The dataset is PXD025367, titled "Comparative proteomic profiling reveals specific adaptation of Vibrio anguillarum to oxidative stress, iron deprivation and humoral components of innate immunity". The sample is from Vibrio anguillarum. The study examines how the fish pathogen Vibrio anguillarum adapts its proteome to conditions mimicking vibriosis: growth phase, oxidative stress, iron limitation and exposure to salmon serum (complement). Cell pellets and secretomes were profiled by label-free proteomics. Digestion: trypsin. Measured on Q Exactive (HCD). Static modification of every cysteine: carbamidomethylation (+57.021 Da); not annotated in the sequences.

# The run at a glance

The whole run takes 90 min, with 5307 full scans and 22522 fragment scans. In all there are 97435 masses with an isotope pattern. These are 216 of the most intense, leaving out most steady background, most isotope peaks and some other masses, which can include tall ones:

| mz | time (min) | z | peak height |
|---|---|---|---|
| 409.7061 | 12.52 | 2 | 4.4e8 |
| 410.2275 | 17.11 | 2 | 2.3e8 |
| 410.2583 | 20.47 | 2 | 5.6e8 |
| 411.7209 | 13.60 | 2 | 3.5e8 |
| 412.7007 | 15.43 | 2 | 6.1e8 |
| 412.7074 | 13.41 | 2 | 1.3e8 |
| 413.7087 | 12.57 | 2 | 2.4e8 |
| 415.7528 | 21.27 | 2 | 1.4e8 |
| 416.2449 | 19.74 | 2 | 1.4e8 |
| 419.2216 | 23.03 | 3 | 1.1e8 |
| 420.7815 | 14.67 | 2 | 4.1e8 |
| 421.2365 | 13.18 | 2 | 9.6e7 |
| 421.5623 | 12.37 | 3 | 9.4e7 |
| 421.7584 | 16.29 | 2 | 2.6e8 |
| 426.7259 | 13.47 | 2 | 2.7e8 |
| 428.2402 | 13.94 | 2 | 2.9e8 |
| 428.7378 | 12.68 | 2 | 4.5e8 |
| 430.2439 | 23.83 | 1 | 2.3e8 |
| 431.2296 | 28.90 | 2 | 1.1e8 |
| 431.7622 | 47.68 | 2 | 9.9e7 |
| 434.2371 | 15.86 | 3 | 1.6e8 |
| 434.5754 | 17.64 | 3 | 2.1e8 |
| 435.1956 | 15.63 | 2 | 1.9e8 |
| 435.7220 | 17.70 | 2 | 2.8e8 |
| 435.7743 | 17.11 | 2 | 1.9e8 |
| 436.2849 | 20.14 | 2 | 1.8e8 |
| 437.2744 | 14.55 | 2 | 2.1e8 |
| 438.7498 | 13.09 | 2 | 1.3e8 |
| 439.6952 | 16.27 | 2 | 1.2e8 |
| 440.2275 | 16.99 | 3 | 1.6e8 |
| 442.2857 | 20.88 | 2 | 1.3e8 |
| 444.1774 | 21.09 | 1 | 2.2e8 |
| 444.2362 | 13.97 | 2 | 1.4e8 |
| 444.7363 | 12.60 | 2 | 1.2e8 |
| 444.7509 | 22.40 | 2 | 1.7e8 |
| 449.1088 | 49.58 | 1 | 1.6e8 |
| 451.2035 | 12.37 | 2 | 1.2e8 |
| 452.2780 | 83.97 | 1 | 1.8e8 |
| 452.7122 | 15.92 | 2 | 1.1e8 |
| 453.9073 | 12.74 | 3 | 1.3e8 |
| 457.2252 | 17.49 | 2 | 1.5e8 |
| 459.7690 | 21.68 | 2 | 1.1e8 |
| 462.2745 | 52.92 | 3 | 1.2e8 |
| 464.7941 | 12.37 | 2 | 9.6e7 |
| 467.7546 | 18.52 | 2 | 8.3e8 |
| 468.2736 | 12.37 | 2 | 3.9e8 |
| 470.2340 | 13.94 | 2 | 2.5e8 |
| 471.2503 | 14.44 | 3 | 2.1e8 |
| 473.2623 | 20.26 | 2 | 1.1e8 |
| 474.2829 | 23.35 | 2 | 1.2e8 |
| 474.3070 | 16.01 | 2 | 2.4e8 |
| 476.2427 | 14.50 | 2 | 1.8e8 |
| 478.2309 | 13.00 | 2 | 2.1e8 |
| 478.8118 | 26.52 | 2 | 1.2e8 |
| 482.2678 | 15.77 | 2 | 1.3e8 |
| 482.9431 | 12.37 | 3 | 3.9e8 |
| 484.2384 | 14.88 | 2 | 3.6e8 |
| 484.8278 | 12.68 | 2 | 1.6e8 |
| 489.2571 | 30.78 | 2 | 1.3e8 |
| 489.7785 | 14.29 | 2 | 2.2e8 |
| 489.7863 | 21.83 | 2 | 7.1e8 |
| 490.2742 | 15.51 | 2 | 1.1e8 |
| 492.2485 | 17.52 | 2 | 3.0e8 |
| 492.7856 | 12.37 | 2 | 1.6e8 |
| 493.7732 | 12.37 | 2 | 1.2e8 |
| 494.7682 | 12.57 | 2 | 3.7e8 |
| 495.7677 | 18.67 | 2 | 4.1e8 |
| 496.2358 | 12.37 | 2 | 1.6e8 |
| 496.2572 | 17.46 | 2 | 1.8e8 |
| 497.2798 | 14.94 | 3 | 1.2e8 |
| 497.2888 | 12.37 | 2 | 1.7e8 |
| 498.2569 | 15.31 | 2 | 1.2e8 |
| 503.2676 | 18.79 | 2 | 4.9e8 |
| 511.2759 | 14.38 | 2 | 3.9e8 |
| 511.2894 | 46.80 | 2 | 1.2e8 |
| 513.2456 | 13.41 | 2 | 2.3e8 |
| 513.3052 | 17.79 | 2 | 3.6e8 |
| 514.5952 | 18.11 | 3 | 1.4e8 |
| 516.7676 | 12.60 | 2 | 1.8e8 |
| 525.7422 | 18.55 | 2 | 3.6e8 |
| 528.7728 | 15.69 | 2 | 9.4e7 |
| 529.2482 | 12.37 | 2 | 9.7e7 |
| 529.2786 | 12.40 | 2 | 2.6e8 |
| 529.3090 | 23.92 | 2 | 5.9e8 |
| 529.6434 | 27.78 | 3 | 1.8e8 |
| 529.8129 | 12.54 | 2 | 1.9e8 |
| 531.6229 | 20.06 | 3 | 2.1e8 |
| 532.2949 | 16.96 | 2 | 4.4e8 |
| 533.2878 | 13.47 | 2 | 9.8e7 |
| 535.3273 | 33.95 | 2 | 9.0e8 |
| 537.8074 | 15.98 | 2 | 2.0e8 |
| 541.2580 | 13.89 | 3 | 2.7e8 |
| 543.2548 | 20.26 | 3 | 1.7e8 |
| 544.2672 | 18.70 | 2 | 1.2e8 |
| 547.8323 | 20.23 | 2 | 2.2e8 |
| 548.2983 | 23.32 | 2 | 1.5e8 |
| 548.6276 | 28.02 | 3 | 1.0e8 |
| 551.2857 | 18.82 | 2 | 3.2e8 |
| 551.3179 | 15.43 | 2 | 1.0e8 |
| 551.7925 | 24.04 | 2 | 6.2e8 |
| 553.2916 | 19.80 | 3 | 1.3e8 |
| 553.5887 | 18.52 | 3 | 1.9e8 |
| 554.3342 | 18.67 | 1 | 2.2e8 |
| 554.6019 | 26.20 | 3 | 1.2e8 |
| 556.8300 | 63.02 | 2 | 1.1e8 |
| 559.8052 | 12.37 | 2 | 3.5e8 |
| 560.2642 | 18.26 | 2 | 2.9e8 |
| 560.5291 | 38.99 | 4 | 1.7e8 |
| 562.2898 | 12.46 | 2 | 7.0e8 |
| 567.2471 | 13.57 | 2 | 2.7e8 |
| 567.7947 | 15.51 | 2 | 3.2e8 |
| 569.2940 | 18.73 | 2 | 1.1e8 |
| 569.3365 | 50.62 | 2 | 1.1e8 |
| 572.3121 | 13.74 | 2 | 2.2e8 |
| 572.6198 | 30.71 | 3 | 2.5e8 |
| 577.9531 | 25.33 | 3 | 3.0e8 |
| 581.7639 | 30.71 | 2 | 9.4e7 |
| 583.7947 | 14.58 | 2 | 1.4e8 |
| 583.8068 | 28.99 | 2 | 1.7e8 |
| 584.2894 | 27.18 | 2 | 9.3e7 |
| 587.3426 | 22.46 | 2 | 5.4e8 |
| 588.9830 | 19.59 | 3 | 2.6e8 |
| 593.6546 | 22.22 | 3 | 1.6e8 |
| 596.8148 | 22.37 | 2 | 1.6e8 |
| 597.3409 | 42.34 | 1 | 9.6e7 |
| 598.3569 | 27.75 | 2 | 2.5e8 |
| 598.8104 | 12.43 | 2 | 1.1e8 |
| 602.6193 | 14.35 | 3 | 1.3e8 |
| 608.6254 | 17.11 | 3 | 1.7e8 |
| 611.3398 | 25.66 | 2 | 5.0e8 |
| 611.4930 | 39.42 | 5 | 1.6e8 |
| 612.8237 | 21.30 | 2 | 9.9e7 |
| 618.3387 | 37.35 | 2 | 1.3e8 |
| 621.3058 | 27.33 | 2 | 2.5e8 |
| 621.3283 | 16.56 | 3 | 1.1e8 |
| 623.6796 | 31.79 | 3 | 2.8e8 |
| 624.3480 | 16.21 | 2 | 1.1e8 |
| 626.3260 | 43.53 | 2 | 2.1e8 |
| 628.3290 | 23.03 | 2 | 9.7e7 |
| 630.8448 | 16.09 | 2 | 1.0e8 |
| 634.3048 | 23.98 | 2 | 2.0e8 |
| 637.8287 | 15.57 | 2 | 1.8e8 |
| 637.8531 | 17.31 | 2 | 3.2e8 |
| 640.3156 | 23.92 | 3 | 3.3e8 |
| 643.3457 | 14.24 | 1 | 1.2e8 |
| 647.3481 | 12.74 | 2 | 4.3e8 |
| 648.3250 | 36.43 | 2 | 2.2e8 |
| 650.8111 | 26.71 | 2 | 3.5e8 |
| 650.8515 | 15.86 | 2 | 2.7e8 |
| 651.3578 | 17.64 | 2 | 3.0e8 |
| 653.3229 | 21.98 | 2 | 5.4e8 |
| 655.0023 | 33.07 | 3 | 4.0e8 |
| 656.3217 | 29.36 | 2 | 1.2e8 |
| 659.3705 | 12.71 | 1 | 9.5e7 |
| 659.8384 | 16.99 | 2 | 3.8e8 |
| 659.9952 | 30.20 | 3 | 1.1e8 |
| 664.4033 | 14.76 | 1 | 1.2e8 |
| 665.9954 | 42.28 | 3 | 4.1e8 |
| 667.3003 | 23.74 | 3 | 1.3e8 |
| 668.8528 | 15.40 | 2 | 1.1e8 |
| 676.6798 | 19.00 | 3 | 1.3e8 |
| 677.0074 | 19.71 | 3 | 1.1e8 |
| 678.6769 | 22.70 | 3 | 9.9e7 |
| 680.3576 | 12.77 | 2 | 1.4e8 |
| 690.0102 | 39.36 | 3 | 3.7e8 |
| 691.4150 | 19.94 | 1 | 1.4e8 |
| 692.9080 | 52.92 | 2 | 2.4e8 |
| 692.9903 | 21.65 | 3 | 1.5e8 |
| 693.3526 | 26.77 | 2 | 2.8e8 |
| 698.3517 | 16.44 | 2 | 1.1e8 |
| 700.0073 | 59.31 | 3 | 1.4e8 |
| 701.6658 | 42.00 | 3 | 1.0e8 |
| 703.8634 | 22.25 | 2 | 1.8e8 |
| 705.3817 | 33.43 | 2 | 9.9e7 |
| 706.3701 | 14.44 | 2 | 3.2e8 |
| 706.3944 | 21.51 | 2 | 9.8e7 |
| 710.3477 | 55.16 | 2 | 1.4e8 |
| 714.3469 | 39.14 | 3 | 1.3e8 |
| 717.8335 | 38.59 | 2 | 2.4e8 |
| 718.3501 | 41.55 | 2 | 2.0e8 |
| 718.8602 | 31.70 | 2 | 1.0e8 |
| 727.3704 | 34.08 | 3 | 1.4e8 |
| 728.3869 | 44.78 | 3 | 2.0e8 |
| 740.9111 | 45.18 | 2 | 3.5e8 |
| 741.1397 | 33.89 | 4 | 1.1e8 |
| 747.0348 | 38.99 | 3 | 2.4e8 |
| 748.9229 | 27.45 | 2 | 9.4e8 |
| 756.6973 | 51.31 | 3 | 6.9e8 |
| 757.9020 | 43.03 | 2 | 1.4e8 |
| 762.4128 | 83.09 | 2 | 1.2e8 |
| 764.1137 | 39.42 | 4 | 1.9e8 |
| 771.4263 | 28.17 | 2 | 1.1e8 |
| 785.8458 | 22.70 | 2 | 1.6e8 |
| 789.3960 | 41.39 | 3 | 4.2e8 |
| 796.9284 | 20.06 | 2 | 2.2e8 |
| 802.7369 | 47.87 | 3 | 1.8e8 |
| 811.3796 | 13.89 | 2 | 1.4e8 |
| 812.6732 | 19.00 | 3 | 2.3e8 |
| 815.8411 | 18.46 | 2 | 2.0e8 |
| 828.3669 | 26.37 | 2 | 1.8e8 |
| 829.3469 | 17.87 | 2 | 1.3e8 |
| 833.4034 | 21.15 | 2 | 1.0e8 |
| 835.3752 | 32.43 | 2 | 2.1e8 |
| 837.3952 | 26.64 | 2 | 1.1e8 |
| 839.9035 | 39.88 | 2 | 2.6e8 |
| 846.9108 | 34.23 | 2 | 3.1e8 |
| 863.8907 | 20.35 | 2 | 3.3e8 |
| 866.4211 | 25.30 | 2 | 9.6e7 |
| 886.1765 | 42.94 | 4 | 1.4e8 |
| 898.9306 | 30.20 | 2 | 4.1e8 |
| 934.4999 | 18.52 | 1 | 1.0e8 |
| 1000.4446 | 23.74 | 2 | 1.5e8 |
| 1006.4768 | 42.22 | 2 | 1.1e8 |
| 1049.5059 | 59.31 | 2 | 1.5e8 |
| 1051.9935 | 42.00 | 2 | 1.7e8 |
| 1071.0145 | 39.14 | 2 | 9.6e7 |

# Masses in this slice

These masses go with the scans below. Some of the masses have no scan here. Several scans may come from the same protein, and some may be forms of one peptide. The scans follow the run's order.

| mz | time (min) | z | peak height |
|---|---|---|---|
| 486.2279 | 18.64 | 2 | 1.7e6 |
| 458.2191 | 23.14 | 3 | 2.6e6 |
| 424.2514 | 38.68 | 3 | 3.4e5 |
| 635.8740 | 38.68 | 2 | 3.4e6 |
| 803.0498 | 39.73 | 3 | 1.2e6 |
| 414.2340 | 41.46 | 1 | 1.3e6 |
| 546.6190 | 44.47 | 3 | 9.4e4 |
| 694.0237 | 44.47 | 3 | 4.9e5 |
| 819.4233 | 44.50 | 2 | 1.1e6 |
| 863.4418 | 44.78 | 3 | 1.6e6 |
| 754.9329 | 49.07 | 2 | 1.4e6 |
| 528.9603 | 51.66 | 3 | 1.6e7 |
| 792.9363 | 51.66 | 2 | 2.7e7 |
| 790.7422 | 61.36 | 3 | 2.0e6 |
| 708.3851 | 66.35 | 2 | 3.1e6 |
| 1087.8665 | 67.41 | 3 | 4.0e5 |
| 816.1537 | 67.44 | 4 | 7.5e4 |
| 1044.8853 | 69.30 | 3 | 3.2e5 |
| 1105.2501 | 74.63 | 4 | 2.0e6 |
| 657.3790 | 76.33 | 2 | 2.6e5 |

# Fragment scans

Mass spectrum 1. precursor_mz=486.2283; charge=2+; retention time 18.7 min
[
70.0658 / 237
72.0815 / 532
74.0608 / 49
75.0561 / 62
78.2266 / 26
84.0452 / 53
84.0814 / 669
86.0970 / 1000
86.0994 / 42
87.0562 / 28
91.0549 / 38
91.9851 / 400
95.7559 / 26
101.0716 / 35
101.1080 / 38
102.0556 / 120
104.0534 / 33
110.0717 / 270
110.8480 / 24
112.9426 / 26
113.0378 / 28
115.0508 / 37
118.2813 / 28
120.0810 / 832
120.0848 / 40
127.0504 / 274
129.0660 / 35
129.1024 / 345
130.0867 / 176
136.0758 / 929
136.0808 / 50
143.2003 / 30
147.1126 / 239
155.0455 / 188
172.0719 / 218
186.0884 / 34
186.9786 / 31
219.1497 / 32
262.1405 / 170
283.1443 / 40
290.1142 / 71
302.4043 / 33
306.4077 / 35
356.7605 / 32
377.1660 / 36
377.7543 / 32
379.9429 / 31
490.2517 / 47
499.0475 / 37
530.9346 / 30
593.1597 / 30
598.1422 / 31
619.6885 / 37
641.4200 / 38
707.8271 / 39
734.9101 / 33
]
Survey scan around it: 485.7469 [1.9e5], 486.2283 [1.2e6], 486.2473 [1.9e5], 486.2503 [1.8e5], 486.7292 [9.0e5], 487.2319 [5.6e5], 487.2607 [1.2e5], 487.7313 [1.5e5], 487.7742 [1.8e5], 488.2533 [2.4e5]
Call: GNYFLDDK - likely, 75%
Source protein: DUF2498 family protein (EAY46_07115, A0ABR9Z318), if the peptide is right
Peaks accounted for: immonium L/I 86.0970, immonium Y 136.0758, immonium F 120.0810, immonium K-17 84.0814, y1-18 129.1024, y1 147.1126, b2 172.0719, b2-17 155.0455, y1-17 130.0867, y2 262.1405, y4 490.2517, immonium K 101.1080, y3 377.1660, immonium N 87.0562

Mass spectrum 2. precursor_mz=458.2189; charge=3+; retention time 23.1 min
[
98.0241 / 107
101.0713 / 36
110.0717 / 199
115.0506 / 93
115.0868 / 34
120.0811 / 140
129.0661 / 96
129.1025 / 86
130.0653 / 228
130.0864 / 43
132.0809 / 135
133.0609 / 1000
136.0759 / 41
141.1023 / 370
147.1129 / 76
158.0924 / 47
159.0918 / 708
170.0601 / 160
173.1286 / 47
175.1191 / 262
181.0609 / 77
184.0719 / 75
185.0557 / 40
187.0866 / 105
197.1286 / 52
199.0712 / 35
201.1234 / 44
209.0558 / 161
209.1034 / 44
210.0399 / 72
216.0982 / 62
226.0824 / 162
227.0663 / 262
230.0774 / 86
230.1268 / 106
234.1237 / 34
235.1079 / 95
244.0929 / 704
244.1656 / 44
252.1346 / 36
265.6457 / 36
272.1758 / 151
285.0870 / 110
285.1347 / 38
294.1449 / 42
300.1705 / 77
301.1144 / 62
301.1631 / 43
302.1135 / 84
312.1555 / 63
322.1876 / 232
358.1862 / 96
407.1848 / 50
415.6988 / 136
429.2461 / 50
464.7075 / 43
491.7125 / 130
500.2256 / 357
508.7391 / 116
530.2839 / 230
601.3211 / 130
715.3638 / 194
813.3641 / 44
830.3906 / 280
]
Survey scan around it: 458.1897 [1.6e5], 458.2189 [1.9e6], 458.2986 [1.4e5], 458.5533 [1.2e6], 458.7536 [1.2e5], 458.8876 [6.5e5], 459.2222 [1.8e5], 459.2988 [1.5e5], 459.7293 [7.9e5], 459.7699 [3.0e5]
Call: DQLWDNAAHFR - near certain, 99%
Source protein: 2-amino-3-ketobutyrate coenzyme A ligase (kbl, A0AAW4AR67)
Peaks accounted for: immonium W 159.0918, b2 244.0929, y8-17(2+) 500.2256, y7 830.3906, y1 175.1191, b2-17 227.0663, y2 322.1876, y4 530.2839, immonium H 110.0717, y6 715.3638, b2-18 226.0824, int LW-28 272.1758, immonium F 120.0811, y7(2+) 415.6988, y5 601.3211, y8(2+) 508.7391, y3(2+) 230.1268, y6(2+) 358.1862, int DN 230.0774, int WD 302.1135, int LW 300.1705, int DNA 301.1144, a2 216.0982, y7-17(2+) 407.1848, y1-17 158.0924, y7-17 813.3641, int AH 209.1034, y5(2+) 301.1631, int HF 285.1347, y4(2+) 265.6457, immonium Q 101.0713

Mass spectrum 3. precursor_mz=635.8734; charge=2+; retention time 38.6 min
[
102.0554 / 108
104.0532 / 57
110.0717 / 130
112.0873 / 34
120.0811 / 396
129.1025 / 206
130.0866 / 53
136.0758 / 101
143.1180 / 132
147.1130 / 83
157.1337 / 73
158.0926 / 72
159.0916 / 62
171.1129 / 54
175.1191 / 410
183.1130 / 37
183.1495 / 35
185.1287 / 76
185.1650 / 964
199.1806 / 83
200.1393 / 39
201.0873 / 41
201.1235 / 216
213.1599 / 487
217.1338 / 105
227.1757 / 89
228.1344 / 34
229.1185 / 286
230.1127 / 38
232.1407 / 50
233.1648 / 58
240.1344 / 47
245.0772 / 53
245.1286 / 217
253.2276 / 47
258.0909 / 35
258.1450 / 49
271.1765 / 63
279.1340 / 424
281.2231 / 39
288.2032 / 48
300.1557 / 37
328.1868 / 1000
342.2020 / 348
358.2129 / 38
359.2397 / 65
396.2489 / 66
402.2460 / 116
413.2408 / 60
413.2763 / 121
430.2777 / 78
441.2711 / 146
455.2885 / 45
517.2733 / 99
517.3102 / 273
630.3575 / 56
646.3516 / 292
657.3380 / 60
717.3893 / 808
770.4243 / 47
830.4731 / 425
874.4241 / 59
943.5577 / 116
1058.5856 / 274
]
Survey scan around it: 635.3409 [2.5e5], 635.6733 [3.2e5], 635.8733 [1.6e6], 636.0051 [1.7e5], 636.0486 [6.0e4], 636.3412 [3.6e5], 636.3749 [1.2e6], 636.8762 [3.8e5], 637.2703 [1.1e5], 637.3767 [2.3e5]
Call: VLDLLAESAALR - near certain, 99%
Source protein: 2-amino-3-ketobutyrate coenzyme A ligase (kbl, A0AAW4AR67)
Peaks accounted for: b3 328.1868, a2 185.1650, y7 717.3893, b2 213.1599, y8 830.4731, y1 175.1191, int LDL 342.2020, y6 646.3516, int LD 229.1185, y10 1058.5856, y5 517.3102, int LD-28 201.1235, b4 441.2711, a4 413.2763, y9 943.5577, immonium E 102.0554, int LL 227.1757, int LL-28 199.1806, y4 430.2777, int LA 185.1287, int LA-28 157.1337, y1-17 158.0926, y3 359.2397, y2-17 271.1765, int DLLA 413.2408, y2 288.2032, int LDLL 455.2885, int AE 201.0873, int SAA 230.1127, immonium R-17 112.0873

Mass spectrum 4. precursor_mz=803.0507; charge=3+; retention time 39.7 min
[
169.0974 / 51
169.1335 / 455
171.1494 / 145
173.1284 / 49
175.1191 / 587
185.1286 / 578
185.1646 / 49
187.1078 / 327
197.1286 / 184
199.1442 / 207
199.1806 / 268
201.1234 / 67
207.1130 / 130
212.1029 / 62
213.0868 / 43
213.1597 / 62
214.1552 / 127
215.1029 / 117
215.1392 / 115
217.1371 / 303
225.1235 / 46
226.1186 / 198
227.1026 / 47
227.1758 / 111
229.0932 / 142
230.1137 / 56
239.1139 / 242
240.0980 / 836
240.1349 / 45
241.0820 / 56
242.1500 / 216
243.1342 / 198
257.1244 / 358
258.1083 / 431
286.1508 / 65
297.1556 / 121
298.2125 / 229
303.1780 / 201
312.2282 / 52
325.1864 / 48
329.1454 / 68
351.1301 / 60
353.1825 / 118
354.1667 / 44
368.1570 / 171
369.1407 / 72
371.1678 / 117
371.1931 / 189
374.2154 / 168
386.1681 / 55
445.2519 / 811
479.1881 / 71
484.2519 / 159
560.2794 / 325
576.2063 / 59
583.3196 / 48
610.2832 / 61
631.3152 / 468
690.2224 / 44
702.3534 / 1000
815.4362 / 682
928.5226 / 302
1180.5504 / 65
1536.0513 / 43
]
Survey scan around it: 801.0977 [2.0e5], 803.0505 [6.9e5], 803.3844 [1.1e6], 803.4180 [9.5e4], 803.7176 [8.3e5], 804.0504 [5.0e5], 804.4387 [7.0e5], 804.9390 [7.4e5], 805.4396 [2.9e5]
Call: YSNNNMQELEQQLIAADAAGAR - very likely, 90%
Source protein: 2-amino-3-ketobutyrate coenzyme A ligase (kbl, A0AAW4AR67)
Peaks accounted for: y8 702.3534, y5 445.2519, y9 815.4362, y1 175.1191, y7 631.3152, int AAD 258.1083, y6 560.2794, y10 928.5226, int LIA 298.2125, y3 303.1780, int QEL 371.1931, int EQQ-18 368.1570, y4 374.2154, int QEL-18 353.1825, b4 479.1881, int AADA 329.1454, y3-17 286.1508, b5-17 576.2063, int EQQ 386.1681

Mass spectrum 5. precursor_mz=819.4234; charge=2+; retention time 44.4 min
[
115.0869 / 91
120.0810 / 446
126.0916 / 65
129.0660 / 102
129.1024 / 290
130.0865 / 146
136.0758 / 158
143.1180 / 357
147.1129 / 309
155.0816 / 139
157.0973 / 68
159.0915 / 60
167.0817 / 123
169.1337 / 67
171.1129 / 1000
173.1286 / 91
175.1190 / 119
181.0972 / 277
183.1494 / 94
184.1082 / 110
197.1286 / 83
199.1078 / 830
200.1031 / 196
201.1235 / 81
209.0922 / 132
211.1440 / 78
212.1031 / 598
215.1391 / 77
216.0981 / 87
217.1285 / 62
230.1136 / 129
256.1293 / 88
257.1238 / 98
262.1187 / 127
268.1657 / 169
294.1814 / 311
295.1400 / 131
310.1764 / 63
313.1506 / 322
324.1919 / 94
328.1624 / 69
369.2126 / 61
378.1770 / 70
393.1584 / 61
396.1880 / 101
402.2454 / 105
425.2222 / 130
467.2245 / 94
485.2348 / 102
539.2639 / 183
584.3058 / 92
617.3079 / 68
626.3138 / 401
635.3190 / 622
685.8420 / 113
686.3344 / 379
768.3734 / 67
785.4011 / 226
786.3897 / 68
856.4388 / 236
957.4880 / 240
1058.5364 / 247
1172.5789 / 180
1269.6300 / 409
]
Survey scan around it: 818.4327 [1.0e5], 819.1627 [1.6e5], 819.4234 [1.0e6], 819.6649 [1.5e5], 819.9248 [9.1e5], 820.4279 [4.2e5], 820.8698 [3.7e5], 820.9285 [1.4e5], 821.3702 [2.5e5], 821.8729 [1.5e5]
Call: GLPTPNTTAVFNMFK - near certain, 99%
Source protein: DUF2498 family protein (EAY46_07115, A0ABR9Z318)
Peaks accounted for: b2 171.1129, int PT 199.1078, y11(2+) 635.3190, int PN 212.1031, immonium F 120.0810, y11 1269.6300, y11-18(2+) 626.3138, y5 686.3344, a2 143.1180, int TPN 313.1506, y2 294.1814, y1 147.1129, y1-18 129.1024, int PT-18 181.0972, y9 1058.5364, y8 957.4880, y7 856.4388, y6 785.4011, y4 539.2639, y10 1172.5789, b3 268.1657, y1-17 130.0865, int TPN-18 295.1400, y3 425.2222, int FN 262.1187, y12(2+) 685.8420, int PN-28 184.1082, int PNTTA 485.2348, int LP-28 183.1494, int PNTTAV 584.3058, int NT 216.0981, int LP 211.1440, y6-17 768.3734, b4 369.2126, int FNM 393.1584

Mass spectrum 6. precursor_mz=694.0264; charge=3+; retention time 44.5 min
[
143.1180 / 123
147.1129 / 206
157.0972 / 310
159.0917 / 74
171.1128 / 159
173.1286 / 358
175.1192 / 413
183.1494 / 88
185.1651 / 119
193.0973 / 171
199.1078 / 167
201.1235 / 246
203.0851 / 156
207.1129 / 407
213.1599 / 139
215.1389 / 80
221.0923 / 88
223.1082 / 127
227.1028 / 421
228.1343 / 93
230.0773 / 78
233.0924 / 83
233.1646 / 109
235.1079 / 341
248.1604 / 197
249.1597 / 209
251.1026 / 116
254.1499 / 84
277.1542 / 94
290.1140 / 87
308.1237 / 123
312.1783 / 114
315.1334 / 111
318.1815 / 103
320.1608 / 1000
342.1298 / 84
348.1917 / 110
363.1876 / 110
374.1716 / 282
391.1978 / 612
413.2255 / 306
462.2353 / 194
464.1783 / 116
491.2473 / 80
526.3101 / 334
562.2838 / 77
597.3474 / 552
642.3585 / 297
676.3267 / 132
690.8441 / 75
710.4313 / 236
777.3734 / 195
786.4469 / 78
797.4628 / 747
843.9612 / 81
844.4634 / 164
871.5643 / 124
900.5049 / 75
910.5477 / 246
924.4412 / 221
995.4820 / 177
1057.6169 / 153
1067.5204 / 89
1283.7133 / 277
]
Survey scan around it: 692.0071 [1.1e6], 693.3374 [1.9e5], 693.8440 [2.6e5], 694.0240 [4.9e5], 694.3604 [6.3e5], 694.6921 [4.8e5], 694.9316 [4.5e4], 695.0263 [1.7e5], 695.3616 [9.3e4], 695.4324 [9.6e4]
Call: LGYSFNDPEFISLALTHR - near certain, 99%
Source protein: Ribonuclease 3 (rnc, A0A191W6C1)
Peaks accounted for: y7 797.4628, y5 597.3474, y1 175.1192, y4 526.3101, y3 413.2255, y11(2+) 642.3585, int PEF 374.1716, y11 1283.7133, y8 910.5477, y6 710.4313, b2 171.1128, y9 1057.6169, int GYS 308.1237, a2 143.1180, int SFND 464.1783, y2 312.1783, int FIS 348.1917, int GYS-18 290.1140, int DPE 342.1298

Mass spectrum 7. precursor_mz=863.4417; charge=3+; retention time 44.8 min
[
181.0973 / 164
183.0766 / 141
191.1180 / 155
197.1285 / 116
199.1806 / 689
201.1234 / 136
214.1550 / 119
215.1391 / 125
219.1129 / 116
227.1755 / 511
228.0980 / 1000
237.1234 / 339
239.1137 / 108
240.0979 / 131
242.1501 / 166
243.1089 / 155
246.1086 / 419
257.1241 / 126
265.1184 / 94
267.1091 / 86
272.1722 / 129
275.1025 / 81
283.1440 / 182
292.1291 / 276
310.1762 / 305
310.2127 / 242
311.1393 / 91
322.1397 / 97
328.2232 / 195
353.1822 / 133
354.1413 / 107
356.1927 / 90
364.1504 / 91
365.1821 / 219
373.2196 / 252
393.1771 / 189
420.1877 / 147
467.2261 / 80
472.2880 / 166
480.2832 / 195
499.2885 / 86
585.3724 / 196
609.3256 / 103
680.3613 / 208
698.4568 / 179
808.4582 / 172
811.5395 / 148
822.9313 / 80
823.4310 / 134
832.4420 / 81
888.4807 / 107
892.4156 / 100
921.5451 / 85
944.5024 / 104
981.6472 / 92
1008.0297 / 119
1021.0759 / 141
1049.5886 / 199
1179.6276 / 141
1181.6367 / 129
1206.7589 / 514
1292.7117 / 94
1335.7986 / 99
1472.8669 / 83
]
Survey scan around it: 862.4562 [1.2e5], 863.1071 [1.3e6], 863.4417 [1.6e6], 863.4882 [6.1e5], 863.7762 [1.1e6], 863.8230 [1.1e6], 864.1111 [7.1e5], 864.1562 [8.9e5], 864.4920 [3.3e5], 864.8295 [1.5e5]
Call: SSAFYQQIQNQLEEIKAEGLYK via the M+1 peak - very likely, 95%
Source protein: 2-amino-3-ketobutyrate coenzyme A ligase (kbl, A0AAW4AR67)
Peaks accounted for: b3-18 228.0980, b3 246.1086, y2 310.1762, a4 365.1821, y6 680.3613, y4 480.2832, b4 393.1771, y7 808.4582, int YQQ 420.1877, y10 1179.6276, y14-17(2+) 823.4310, y17-17(2+) 1008.0297, y15(2+) 888.4807, y5 609.3256, y11 1292.7117, int IQN 356.1927, y8 921.5451, y14-18(2+) 822.9313

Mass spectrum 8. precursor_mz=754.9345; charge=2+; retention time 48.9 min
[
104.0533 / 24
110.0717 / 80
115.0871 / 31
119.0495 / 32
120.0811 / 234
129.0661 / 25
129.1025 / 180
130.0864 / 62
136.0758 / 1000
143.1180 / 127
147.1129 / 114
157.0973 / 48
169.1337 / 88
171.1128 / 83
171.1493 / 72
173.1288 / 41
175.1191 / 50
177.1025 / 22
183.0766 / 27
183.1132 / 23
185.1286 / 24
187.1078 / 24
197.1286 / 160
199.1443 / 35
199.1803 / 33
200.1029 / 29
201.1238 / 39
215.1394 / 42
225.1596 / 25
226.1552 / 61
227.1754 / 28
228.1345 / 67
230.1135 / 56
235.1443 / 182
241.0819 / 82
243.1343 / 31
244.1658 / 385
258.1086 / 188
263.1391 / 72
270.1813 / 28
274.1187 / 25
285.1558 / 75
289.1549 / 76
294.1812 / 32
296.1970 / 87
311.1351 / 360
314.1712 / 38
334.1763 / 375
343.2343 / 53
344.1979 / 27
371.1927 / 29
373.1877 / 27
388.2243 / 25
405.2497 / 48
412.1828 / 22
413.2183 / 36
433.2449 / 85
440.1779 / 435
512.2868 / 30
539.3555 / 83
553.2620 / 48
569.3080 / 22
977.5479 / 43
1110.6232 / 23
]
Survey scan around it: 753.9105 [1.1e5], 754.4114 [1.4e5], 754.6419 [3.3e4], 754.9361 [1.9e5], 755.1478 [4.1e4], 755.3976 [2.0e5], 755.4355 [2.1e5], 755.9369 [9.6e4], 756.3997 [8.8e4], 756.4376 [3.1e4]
Call: GIYVVGFSFPVVPK - near certain, 99%
Source protein: 2-amino-3-ketobutyrate coenzyme A ligase (kbl, A0AAW4AR67)
Peaks accounted for: immonium Y 136.0758, y2 244.1658, b3 334.1763, immonium F 120.0811, int YV-28 235.1443, y1-18 129.1025, int PV 197.1286, a2 143.1180, y1 147.1129, int PV-28 169.1337, int PVV 296.1970, b4 433.2449, b2 171.1128, y5 539.3555, int VV-28 171.1493, int YV 263.1391, y1-17 130.0864, y2-18 226.1552, y3 343.2343, int VG 157.0973, a4 405.2497, y9 977.5479, int VV 199.1443, int FPV 344.1979

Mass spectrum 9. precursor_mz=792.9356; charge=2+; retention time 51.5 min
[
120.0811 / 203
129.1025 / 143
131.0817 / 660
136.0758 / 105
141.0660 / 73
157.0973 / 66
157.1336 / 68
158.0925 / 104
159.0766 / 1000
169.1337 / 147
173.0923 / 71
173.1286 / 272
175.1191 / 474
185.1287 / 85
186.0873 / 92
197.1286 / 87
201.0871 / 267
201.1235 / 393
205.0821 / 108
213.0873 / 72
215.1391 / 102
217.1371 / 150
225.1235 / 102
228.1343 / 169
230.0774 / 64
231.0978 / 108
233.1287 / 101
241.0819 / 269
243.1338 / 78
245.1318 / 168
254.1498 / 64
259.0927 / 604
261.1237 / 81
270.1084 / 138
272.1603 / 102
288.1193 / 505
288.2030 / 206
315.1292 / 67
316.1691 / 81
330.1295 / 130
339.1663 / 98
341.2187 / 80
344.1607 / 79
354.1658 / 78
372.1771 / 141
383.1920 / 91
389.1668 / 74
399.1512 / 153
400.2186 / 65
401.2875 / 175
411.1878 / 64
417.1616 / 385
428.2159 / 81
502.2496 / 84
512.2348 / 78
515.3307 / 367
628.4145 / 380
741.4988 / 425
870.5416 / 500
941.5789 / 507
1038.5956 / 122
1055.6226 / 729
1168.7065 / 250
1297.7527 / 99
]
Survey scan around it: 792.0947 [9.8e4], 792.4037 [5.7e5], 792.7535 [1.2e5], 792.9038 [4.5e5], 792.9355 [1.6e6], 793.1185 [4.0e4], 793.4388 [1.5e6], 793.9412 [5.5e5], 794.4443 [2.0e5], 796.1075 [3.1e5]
Call: SAEELNAELLNLLR - near certain, 99%
Source protein: Large ribosomal subunit protein uL29 (rpmC, A0A191W6P1)
Peaks accounted for: b2 159.0766, y9 1055.6226, a2 131.0817, int EE 259.0927, y8 941.5789, b3 288.1193, y7 870.5416, y1 175.1191, y6 741.4988, b4 417.1616, y5 628.4145, y4 515.3307, int EE-18 241.0819, int AE 201.0871, y10 1168.7065, y2 288.2030, y3 401.2875, int LN 228.1343, b4-18 399.1512, int EEL 372.1771, b3-18 270.1084, int AEE 330.1295, y9-17 1038.5956, int EE-28 231.0978, y1-17 158.0925, int EL-28 215.1391, int EL-18 225.1235, y11 1297.7527, int NA 186.0873, int ELNA 428.2159, int LLN 341.2187, int EL 243.1338, b5-18 512.2348, int EEL-18 354.1658, a4 389.1668, b2-18 141.0660, int AE-28 173.0923, int NAE 315.1292

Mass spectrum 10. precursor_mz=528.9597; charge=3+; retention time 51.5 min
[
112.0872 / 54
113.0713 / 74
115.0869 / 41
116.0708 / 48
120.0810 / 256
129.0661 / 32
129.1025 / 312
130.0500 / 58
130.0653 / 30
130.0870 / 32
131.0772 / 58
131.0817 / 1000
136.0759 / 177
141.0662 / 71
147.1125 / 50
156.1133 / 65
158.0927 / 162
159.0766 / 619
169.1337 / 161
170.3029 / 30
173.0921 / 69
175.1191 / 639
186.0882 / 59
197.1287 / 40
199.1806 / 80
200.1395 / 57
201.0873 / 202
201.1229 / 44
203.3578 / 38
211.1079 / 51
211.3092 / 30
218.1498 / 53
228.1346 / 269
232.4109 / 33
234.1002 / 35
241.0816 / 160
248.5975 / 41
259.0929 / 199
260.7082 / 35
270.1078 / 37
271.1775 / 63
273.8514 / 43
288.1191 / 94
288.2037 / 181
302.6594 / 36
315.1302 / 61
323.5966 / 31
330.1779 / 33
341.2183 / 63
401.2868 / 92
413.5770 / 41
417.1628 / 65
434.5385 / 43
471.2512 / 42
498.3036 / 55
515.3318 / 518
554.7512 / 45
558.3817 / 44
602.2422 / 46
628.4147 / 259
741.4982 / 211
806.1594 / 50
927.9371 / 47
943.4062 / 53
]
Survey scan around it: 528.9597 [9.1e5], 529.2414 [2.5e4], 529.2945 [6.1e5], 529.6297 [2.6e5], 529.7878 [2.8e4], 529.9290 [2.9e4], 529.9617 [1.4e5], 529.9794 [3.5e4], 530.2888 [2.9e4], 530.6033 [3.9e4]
Same neutral mass as scan 9, in a different charge state and at about the same time. The peaks in common include scan 9's b3, b4, y1, y2, y3, y4, y5 and y6.
Call: SAEELNAELLNLLR - near certain, 99%
Source protein: Large ribosomal subunit protein uL29 (rpmC, A0A191W6P1)
Peaks accounted for: a2 131.0817, y1 175.1191, b2 159.0766, y4 515.3318, int LN 228.1346, y5 628.4147, y6 741.4982, int AE 201.0873, int EE 259.0929, y2 288.2037, y1-17 158.0927, int EE-18 241.0816, b3 288.1191, y3 401.2868, b2-18 141.0662, int AE-28 173.0921, b4 417.1628, int LLN 341.2183, y2-17 271.1775, int NAE 315.1302, int NA 186.0882, int LN-28 200.1395, y4-17 498.3036, immonium R-17 112.0872, b3-18 270.1078

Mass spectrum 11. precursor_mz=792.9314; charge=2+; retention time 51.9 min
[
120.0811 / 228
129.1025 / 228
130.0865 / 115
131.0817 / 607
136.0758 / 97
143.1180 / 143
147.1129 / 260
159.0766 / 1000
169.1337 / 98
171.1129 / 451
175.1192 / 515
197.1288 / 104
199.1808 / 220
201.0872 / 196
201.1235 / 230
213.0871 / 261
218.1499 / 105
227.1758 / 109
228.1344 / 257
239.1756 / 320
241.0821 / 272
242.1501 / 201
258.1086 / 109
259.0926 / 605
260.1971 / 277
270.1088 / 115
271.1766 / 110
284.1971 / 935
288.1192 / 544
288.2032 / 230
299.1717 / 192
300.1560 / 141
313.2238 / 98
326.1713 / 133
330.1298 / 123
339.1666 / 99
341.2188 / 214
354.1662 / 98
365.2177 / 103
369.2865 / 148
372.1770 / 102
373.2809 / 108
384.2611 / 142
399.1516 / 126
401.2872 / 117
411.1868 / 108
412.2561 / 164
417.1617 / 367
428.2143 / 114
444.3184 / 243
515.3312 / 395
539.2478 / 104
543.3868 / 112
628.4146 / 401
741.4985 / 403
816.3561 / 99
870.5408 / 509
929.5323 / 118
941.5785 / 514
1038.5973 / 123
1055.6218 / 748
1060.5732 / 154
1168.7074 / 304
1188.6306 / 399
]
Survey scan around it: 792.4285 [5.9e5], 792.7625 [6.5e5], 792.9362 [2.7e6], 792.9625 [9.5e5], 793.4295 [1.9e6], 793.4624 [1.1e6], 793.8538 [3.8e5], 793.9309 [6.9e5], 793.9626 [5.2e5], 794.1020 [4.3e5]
The same precursor as scan 9 and at about the same time. Shared peaks include scan 9's y3, y4, y5, y6, y7, y8, y9 and y10.
Call: SAEELNAELLNLLR - very likely, 90%
Source protein: Large ribosomal subunit protein uL29 (rpmC, A0A191W6P1)
Peaks accounted for: b2 159.0766, y9 1055.6218, a2 131.0817, int EE 259.0926, b3 288.1192, y1 175.1192, y8 941.5785, y7 870.5408, y6 741.4985, y5 628.4146, y4 515.3312, b4 417.1617, y10 1168.7074, int EE-18 241.0821, int LN 228.1344, y2 288.2032, int LL-28 199.1808, int LLN 341.2188, int AE 201.0872, int LNA 299.1717, y3-17 384.2611, b4-18 399.1516, int AEE 330.1298, y9-17 1038.5973, y3 401.2872, b3-18 270.1088, int ELNA 428.2143, y2-17 271.1766, int LL 227.1758, int EEL 372.1770, int EEL-18 354.1662

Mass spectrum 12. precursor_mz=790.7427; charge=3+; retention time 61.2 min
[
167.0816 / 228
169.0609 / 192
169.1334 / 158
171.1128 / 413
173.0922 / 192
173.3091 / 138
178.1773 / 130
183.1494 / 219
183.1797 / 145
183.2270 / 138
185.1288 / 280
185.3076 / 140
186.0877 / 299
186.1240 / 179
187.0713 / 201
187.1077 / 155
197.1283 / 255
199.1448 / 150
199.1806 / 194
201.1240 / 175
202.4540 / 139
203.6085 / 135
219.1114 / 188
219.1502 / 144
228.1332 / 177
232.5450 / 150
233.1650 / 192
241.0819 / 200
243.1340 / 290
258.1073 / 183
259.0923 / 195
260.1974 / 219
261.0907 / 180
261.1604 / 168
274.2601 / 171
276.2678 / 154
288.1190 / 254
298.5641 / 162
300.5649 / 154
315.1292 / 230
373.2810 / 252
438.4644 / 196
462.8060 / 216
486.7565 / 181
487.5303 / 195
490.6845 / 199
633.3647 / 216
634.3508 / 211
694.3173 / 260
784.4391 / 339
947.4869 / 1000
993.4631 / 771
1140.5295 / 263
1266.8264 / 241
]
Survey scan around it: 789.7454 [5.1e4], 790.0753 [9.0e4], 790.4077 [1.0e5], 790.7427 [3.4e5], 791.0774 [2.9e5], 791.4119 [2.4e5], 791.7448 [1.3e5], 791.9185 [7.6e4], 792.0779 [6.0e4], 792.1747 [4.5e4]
Call: EQLDHAIDAFIAVGQEMELIK - very likely, 90%
Source protein: 2-amino-3-ketobutyrate coenzyme A ligase (kbl, A0AAW4AR67)
Peaks accounted for: y8 947.4869, b9 993.4631, b10 1140.5295, b6 694.3173, y3 373.2810, int GQE 315.1292, y2 260.1974, y5 633.3647, b2-17 241.0819, b2 258.1073, int AVG 228.1332

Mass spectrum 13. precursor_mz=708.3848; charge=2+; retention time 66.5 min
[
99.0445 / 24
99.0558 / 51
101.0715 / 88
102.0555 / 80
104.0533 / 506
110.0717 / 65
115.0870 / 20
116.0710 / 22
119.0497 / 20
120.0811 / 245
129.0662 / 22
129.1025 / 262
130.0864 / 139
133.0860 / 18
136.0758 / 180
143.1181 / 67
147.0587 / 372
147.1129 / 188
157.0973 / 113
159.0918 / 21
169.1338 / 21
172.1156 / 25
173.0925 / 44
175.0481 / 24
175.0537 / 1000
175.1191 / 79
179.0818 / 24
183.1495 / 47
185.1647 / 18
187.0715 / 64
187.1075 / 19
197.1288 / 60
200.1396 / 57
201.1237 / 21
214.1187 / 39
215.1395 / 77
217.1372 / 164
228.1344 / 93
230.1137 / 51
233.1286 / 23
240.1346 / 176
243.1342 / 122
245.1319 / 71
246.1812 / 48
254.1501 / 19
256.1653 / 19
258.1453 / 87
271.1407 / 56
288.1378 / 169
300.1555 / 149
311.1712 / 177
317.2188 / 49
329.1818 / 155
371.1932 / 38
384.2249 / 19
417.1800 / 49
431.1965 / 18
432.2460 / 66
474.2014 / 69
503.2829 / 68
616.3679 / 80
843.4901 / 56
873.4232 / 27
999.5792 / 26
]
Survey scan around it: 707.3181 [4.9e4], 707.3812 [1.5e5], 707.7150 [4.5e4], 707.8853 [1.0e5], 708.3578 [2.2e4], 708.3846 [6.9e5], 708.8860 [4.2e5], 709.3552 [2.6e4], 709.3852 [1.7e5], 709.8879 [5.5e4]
Call: no reliable match

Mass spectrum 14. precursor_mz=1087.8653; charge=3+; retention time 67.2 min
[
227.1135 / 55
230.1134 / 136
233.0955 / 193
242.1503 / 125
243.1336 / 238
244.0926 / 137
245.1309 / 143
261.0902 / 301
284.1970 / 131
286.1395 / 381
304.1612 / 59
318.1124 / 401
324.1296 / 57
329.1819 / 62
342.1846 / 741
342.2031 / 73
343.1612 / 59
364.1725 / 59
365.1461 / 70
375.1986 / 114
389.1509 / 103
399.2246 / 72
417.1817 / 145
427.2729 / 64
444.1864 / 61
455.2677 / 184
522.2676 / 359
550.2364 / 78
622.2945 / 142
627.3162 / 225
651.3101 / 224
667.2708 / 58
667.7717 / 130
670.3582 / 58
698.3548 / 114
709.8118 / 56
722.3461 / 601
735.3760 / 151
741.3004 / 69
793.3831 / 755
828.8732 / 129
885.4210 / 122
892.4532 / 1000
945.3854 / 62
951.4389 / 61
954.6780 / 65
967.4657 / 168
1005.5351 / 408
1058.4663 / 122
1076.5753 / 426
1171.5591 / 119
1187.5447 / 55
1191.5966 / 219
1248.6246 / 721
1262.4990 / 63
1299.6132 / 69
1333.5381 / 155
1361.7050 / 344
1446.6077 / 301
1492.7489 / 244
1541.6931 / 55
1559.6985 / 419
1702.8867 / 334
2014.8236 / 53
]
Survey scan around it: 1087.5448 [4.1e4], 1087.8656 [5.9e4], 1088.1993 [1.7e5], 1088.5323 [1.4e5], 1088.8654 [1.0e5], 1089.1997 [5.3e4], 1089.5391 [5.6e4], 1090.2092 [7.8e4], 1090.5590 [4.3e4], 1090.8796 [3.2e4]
Call: MEGAGFTMGGADHAIIPIMLGDAIVAAEFAER - near certain, 99%
Source protein: 2-amino-3-ketobutyrate coenzyme A ligase (kbl, A0AAW4AR67)
Peaks accounted for: y8 892.4532, y7 793.3831, int PIM 342.1846, y12 1248.6246, y6 722.3461, y10 1076.5753, b16 1559.6985, y9 1005.5351, b3 318.1124, int LGD 286.1395, y4 522.2676, y13 1361.7050, y16 1702.8867, b2 261.0902, b15 1446.6077, y14 1492.7489, int PIMLGD 627.3162, y5 651.3101, y11 1191.5966, a2 233.0955, int IPIM 455.2677, b14 1333.5381, int MLGD 417.1817, int IM 245.1309, int GAD 244.0926, int AIV 284.1970, b17(2+) 828.8732, int VAA 242.1503, b18(2+) 885.4210, y3 375.1986, b4 389.1509, int DAIV 399.2246, b13 1262.4990, y2 304.1612, b14(2+) 667.2708, int ADH 324.1296, b16-18 1541.6931

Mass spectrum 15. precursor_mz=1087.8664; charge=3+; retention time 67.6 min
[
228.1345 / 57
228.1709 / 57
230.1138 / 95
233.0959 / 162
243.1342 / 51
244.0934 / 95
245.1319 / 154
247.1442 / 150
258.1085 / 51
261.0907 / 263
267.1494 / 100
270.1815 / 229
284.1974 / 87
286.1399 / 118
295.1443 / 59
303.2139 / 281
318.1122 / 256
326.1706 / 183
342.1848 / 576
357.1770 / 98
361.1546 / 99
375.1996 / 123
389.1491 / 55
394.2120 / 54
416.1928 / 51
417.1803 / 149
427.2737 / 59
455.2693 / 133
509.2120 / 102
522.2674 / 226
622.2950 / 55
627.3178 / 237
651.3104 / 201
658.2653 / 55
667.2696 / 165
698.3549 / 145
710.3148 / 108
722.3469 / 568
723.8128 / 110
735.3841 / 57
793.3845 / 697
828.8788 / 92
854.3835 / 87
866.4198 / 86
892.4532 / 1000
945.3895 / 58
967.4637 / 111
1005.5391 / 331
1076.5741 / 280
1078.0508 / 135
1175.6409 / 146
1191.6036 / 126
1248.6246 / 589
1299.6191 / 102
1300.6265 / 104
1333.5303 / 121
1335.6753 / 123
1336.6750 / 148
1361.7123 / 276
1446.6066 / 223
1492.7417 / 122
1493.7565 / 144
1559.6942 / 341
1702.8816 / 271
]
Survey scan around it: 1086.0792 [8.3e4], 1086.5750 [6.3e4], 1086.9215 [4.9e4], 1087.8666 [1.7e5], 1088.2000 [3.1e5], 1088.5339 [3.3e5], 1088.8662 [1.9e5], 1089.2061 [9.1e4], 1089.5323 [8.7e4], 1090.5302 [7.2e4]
Same precursor as scan 14 and at about the same time. The peaks in common include scan 14's y8, y9, y10, y11, y12, y13, y14 and y16.
Call: MEGAGFTMGGADHAIIPIMLGDAIVAAEFAER - near certain, 99%
Source protein: 2-amino-3-ketobutyrate coenzyme A ligase (kbl, A0AAW4AR67)
Peaks accounted for: y8 892.4532, y7 793.3845, y12 1248.6246, int PIM 342.1848, y6 722.3469, b16 1559.6942, y9 1005.5391, y10 1076.5741, y13 1361.7123, y16 1702.8816, b2 261.0907, b3 318.1122, int PIMLGD 627.3178, y4 522.2674, b15 1446.6066, y5 651.3104, b14(2+) 667.2696, a2 233.0959, int IM 245.1319, int MLGD 417.1803, y14 M+1 1493.7565, int IPIM 455.2693, y11 1191.6036, y3 375.1996, y14 1492.7417, b14 1333.5303, int LGD 286.1399, b15(2+) 723.8128, a4 361.1546, int LGDA 357.1770, int GAD 244.0934, b17(2+) 828.8788, int AIV 284.1974, b4 389.1491, b14-18(2+) 658.2653, int EGA 258.1085

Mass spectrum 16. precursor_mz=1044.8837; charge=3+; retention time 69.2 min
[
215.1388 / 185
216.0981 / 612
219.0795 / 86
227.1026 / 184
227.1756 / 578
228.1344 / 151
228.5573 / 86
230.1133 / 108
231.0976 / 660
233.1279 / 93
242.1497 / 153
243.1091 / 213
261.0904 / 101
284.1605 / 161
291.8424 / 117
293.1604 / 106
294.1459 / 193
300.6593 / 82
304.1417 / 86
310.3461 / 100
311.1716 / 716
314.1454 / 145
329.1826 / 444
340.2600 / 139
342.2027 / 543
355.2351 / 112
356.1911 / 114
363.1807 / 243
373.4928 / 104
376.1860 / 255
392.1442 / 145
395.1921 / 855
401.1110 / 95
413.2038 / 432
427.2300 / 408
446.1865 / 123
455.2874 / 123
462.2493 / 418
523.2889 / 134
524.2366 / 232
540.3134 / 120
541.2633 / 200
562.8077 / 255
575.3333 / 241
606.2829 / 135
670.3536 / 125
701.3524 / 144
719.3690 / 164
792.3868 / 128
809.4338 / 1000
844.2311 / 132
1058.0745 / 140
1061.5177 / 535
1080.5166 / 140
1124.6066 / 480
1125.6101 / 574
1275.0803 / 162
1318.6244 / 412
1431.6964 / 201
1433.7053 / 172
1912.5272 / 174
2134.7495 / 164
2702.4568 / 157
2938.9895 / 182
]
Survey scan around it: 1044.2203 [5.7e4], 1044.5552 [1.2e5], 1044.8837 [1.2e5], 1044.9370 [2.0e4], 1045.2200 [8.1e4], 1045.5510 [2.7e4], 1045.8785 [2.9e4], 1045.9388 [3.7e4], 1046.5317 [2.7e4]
Call: QSITEFDLLLIANQIIQEHDAYIVGMR via the M+2 peak - very likely, 85%
Source protein: DUF2498 family protein (EAY46_07115, A0ABR9Z318)
Peaks accounted for: y7 809.4338, b3-18 311.1716, b2 216.0981, int DLL 342.2027, y9 1061.5177, b3 329.1826, b4-17 413.2038, y4 462.2493, y11 1318.6244, int IANQ 427.2300, int FDL 376.1860, y3 363.1807, y5 575.3333, y12 1431.6964, b5-18 541.2633, int ANQ 314.1454, int EFD 392.1442, int LLL 340.2600, int DLLL 455.2874, int NQI 356.1911, int QII 355.2351

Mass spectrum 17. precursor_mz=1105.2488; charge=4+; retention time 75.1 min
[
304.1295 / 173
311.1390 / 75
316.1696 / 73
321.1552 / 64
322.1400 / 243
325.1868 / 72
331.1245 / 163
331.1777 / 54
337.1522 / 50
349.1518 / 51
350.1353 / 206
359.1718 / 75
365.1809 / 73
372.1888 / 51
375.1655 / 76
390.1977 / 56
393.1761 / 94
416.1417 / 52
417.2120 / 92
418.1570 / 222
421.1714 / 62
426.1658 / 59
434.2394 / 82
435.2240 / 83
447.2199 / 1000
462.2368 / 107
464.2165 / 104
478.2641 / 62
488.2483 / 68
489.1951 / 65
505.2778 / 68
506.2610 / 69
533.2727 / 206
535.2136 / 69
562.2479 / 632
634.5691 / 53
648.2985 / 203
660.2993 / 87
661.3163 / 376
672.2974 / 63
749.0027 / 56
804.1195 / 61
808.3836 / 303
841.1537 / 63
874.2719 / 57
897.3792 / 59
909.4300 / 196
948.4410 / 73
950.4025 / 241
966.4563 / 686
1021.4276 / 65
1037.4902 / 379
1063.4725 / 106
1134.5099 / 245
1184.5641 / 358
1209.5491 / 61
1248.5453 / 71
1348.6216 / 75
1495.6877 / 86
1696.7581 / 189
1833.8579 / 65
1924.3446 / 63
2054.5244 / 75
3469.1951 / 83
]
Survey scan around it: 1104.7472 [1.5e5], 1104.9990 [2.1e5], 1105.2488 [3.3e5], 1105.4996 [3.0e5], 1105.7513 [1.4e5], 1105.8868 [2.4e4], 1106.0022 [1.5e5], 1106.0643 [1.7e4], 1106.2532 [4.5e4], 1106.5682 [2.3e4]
Call: no reliable match

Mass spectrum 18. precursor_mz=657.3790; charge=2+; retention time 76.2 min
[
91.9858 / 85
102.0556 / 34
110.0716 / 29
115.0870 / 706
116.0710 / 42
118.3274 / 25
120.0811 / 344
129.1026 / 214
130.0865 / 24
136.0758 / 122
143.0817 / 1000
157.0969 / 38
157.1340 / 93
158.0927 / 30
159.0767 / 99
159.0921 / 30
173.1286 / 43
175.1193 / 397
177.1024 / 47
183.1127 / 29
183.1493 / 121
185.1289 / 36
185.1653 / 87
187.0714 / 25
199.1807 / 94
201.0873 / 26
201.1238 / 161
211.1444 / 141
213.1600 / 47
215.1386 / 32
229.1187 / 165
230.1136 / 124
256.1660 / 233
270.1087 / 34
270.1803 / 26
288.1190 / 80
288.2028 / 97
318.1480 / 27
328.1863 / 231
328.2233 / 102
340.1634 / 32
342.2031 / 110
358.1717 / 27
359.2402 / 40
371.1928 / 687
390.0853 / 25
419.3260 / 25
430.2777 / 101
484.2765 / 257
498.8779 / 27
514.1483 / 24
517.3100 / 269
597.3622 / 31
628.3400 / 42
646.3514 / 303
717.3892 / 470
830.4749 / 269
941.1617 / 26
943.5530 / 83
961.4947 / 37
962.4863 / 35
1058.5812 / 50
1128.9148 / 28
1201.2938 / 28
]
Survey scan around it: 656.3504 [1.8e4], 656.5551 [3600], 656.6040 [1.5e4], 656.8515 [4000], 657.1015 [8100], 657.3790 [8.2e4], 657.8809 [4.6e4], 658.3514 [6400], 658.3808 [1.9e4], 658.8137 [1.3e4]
Relative to scan 3, this peptide measures about 43.01 Da heavier. The peaks in common include scan 3's y3, y4, y5, y6, y7, y8, y9 and y10. Moved by the same mass: that scan's b2 to 256.1660, b3 to 371.1928, b4 to 484.2765.
Call: [Carbamyl]-VLDLLAESAALR - very likely, 90%
Source protein: 2-amino-3-ketobutyrate coenzyme A ligase (kbl, A0AAW4AR67)
Peaks accounted for: b1 143.0817, a1 115.0870, b3 371.1928, y7 717.3892, y1 175.1193, y6 646.3514, y5 517.3100, y8 830.4749, b4 484.2765, b2 256.1660, int LD 229.1187, int LD-28 201.1238, int SAA 230.1136, int LDL 342.2031, y4 430.2777, int SA 159.0767, y2 288.2028, int LA-28 157.1340, y9 943.5530, int AES 288.1190, y10 1058.5812, y6-18 628.3400, y3 359.2402, int LA 185.1289, immonium E 102.0556, int AES-18 270.1087, b5 597.3622, y1-17 158.0927, int AE 201.0873

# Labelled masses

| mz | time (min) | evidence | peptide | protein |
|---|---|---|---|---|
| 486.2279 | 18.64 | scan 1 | GNYFLDDK (uncertain) | DUF2498 family protein (A0ABR9Z318), if the peptide is right |
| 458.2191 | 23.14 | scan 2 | DQLWDNAAHFR | kbl |
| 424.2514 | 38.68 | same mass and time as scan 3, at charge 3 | VLDLLAESAALR | kbl |
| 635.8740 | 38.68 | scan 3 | VLDLLAESAALR | kbl |
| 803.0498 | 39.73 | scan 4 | YSNNNMQELEQQLIAADAAGAR | kbl |
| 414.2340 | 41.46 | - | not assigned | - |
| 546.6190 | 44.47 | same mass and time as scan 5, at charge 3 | GLPTPNTTAVFNMFK | DUF2498 family protein (A0ABR9Z318) |
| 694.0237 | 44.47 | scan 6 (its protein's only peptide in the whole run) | LGYSFNDPEFISLALTHR | rnc (rests on one peptide) |
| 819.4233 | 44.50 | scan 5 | GLPTPNTTAVFNMFK | DUF2498 family protein (A0ABR9Z318) |
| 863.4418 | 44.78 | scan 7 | SSAFYQQIQNQLEEIKAEGLYK via the M+1 peak | kbl |
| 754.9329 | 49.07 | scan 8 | GIYVVGFSFPVVPK | kbl |
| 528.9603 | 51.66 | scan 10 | SAEELNAELLNLLR | rpmC |
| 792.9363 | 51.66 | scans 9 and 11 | SAEELNAELLNLLR | rpmC |
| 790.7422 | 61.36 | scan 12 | EQLDHAIDAFIAVGQEMELIK | kbl |
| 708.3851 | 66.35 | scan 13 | not assigned | - |
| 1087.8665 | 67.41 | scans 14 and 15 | MEGAGFTMGGADHAIIPIMLGDAIVAAEFAER | kbl |
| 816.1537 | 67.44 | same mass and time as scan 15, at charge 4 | MEGAGFTMGGADHAIIPIMLGDAIVAAEFAER | kbl |
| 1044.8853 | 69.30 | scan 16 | QSITEFDLLLIANQIIQEHDAYIVGMR via the M+2 peak | DUF2498 family protein (A0ABR9Z318) |
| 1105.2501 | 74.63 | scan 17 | not assigned | - |
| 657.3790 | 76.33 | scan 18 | [Carbamyl]-VLDLLAESAALR | kbl |

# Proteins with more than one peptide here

- Scans 2, 3, 4, 7, 8, 12, 14, 15 and 18: 7 peptides of 2-amino-3-ketobutyrate coenzyme A ligase (kbl, A0AAW4AR67). These scans cover residues 2-23, 153-174, 288-310, 313-344, 349-362 and 378-398 of its 398 residues.
- Scans 5 and 16: 2 peptides of DUF2498 family protein (EAY46_07115, A0ABR9Z318). These scans cover residues 5-31 and 54-68 of its 83 residues. Scan 1 may belong here too.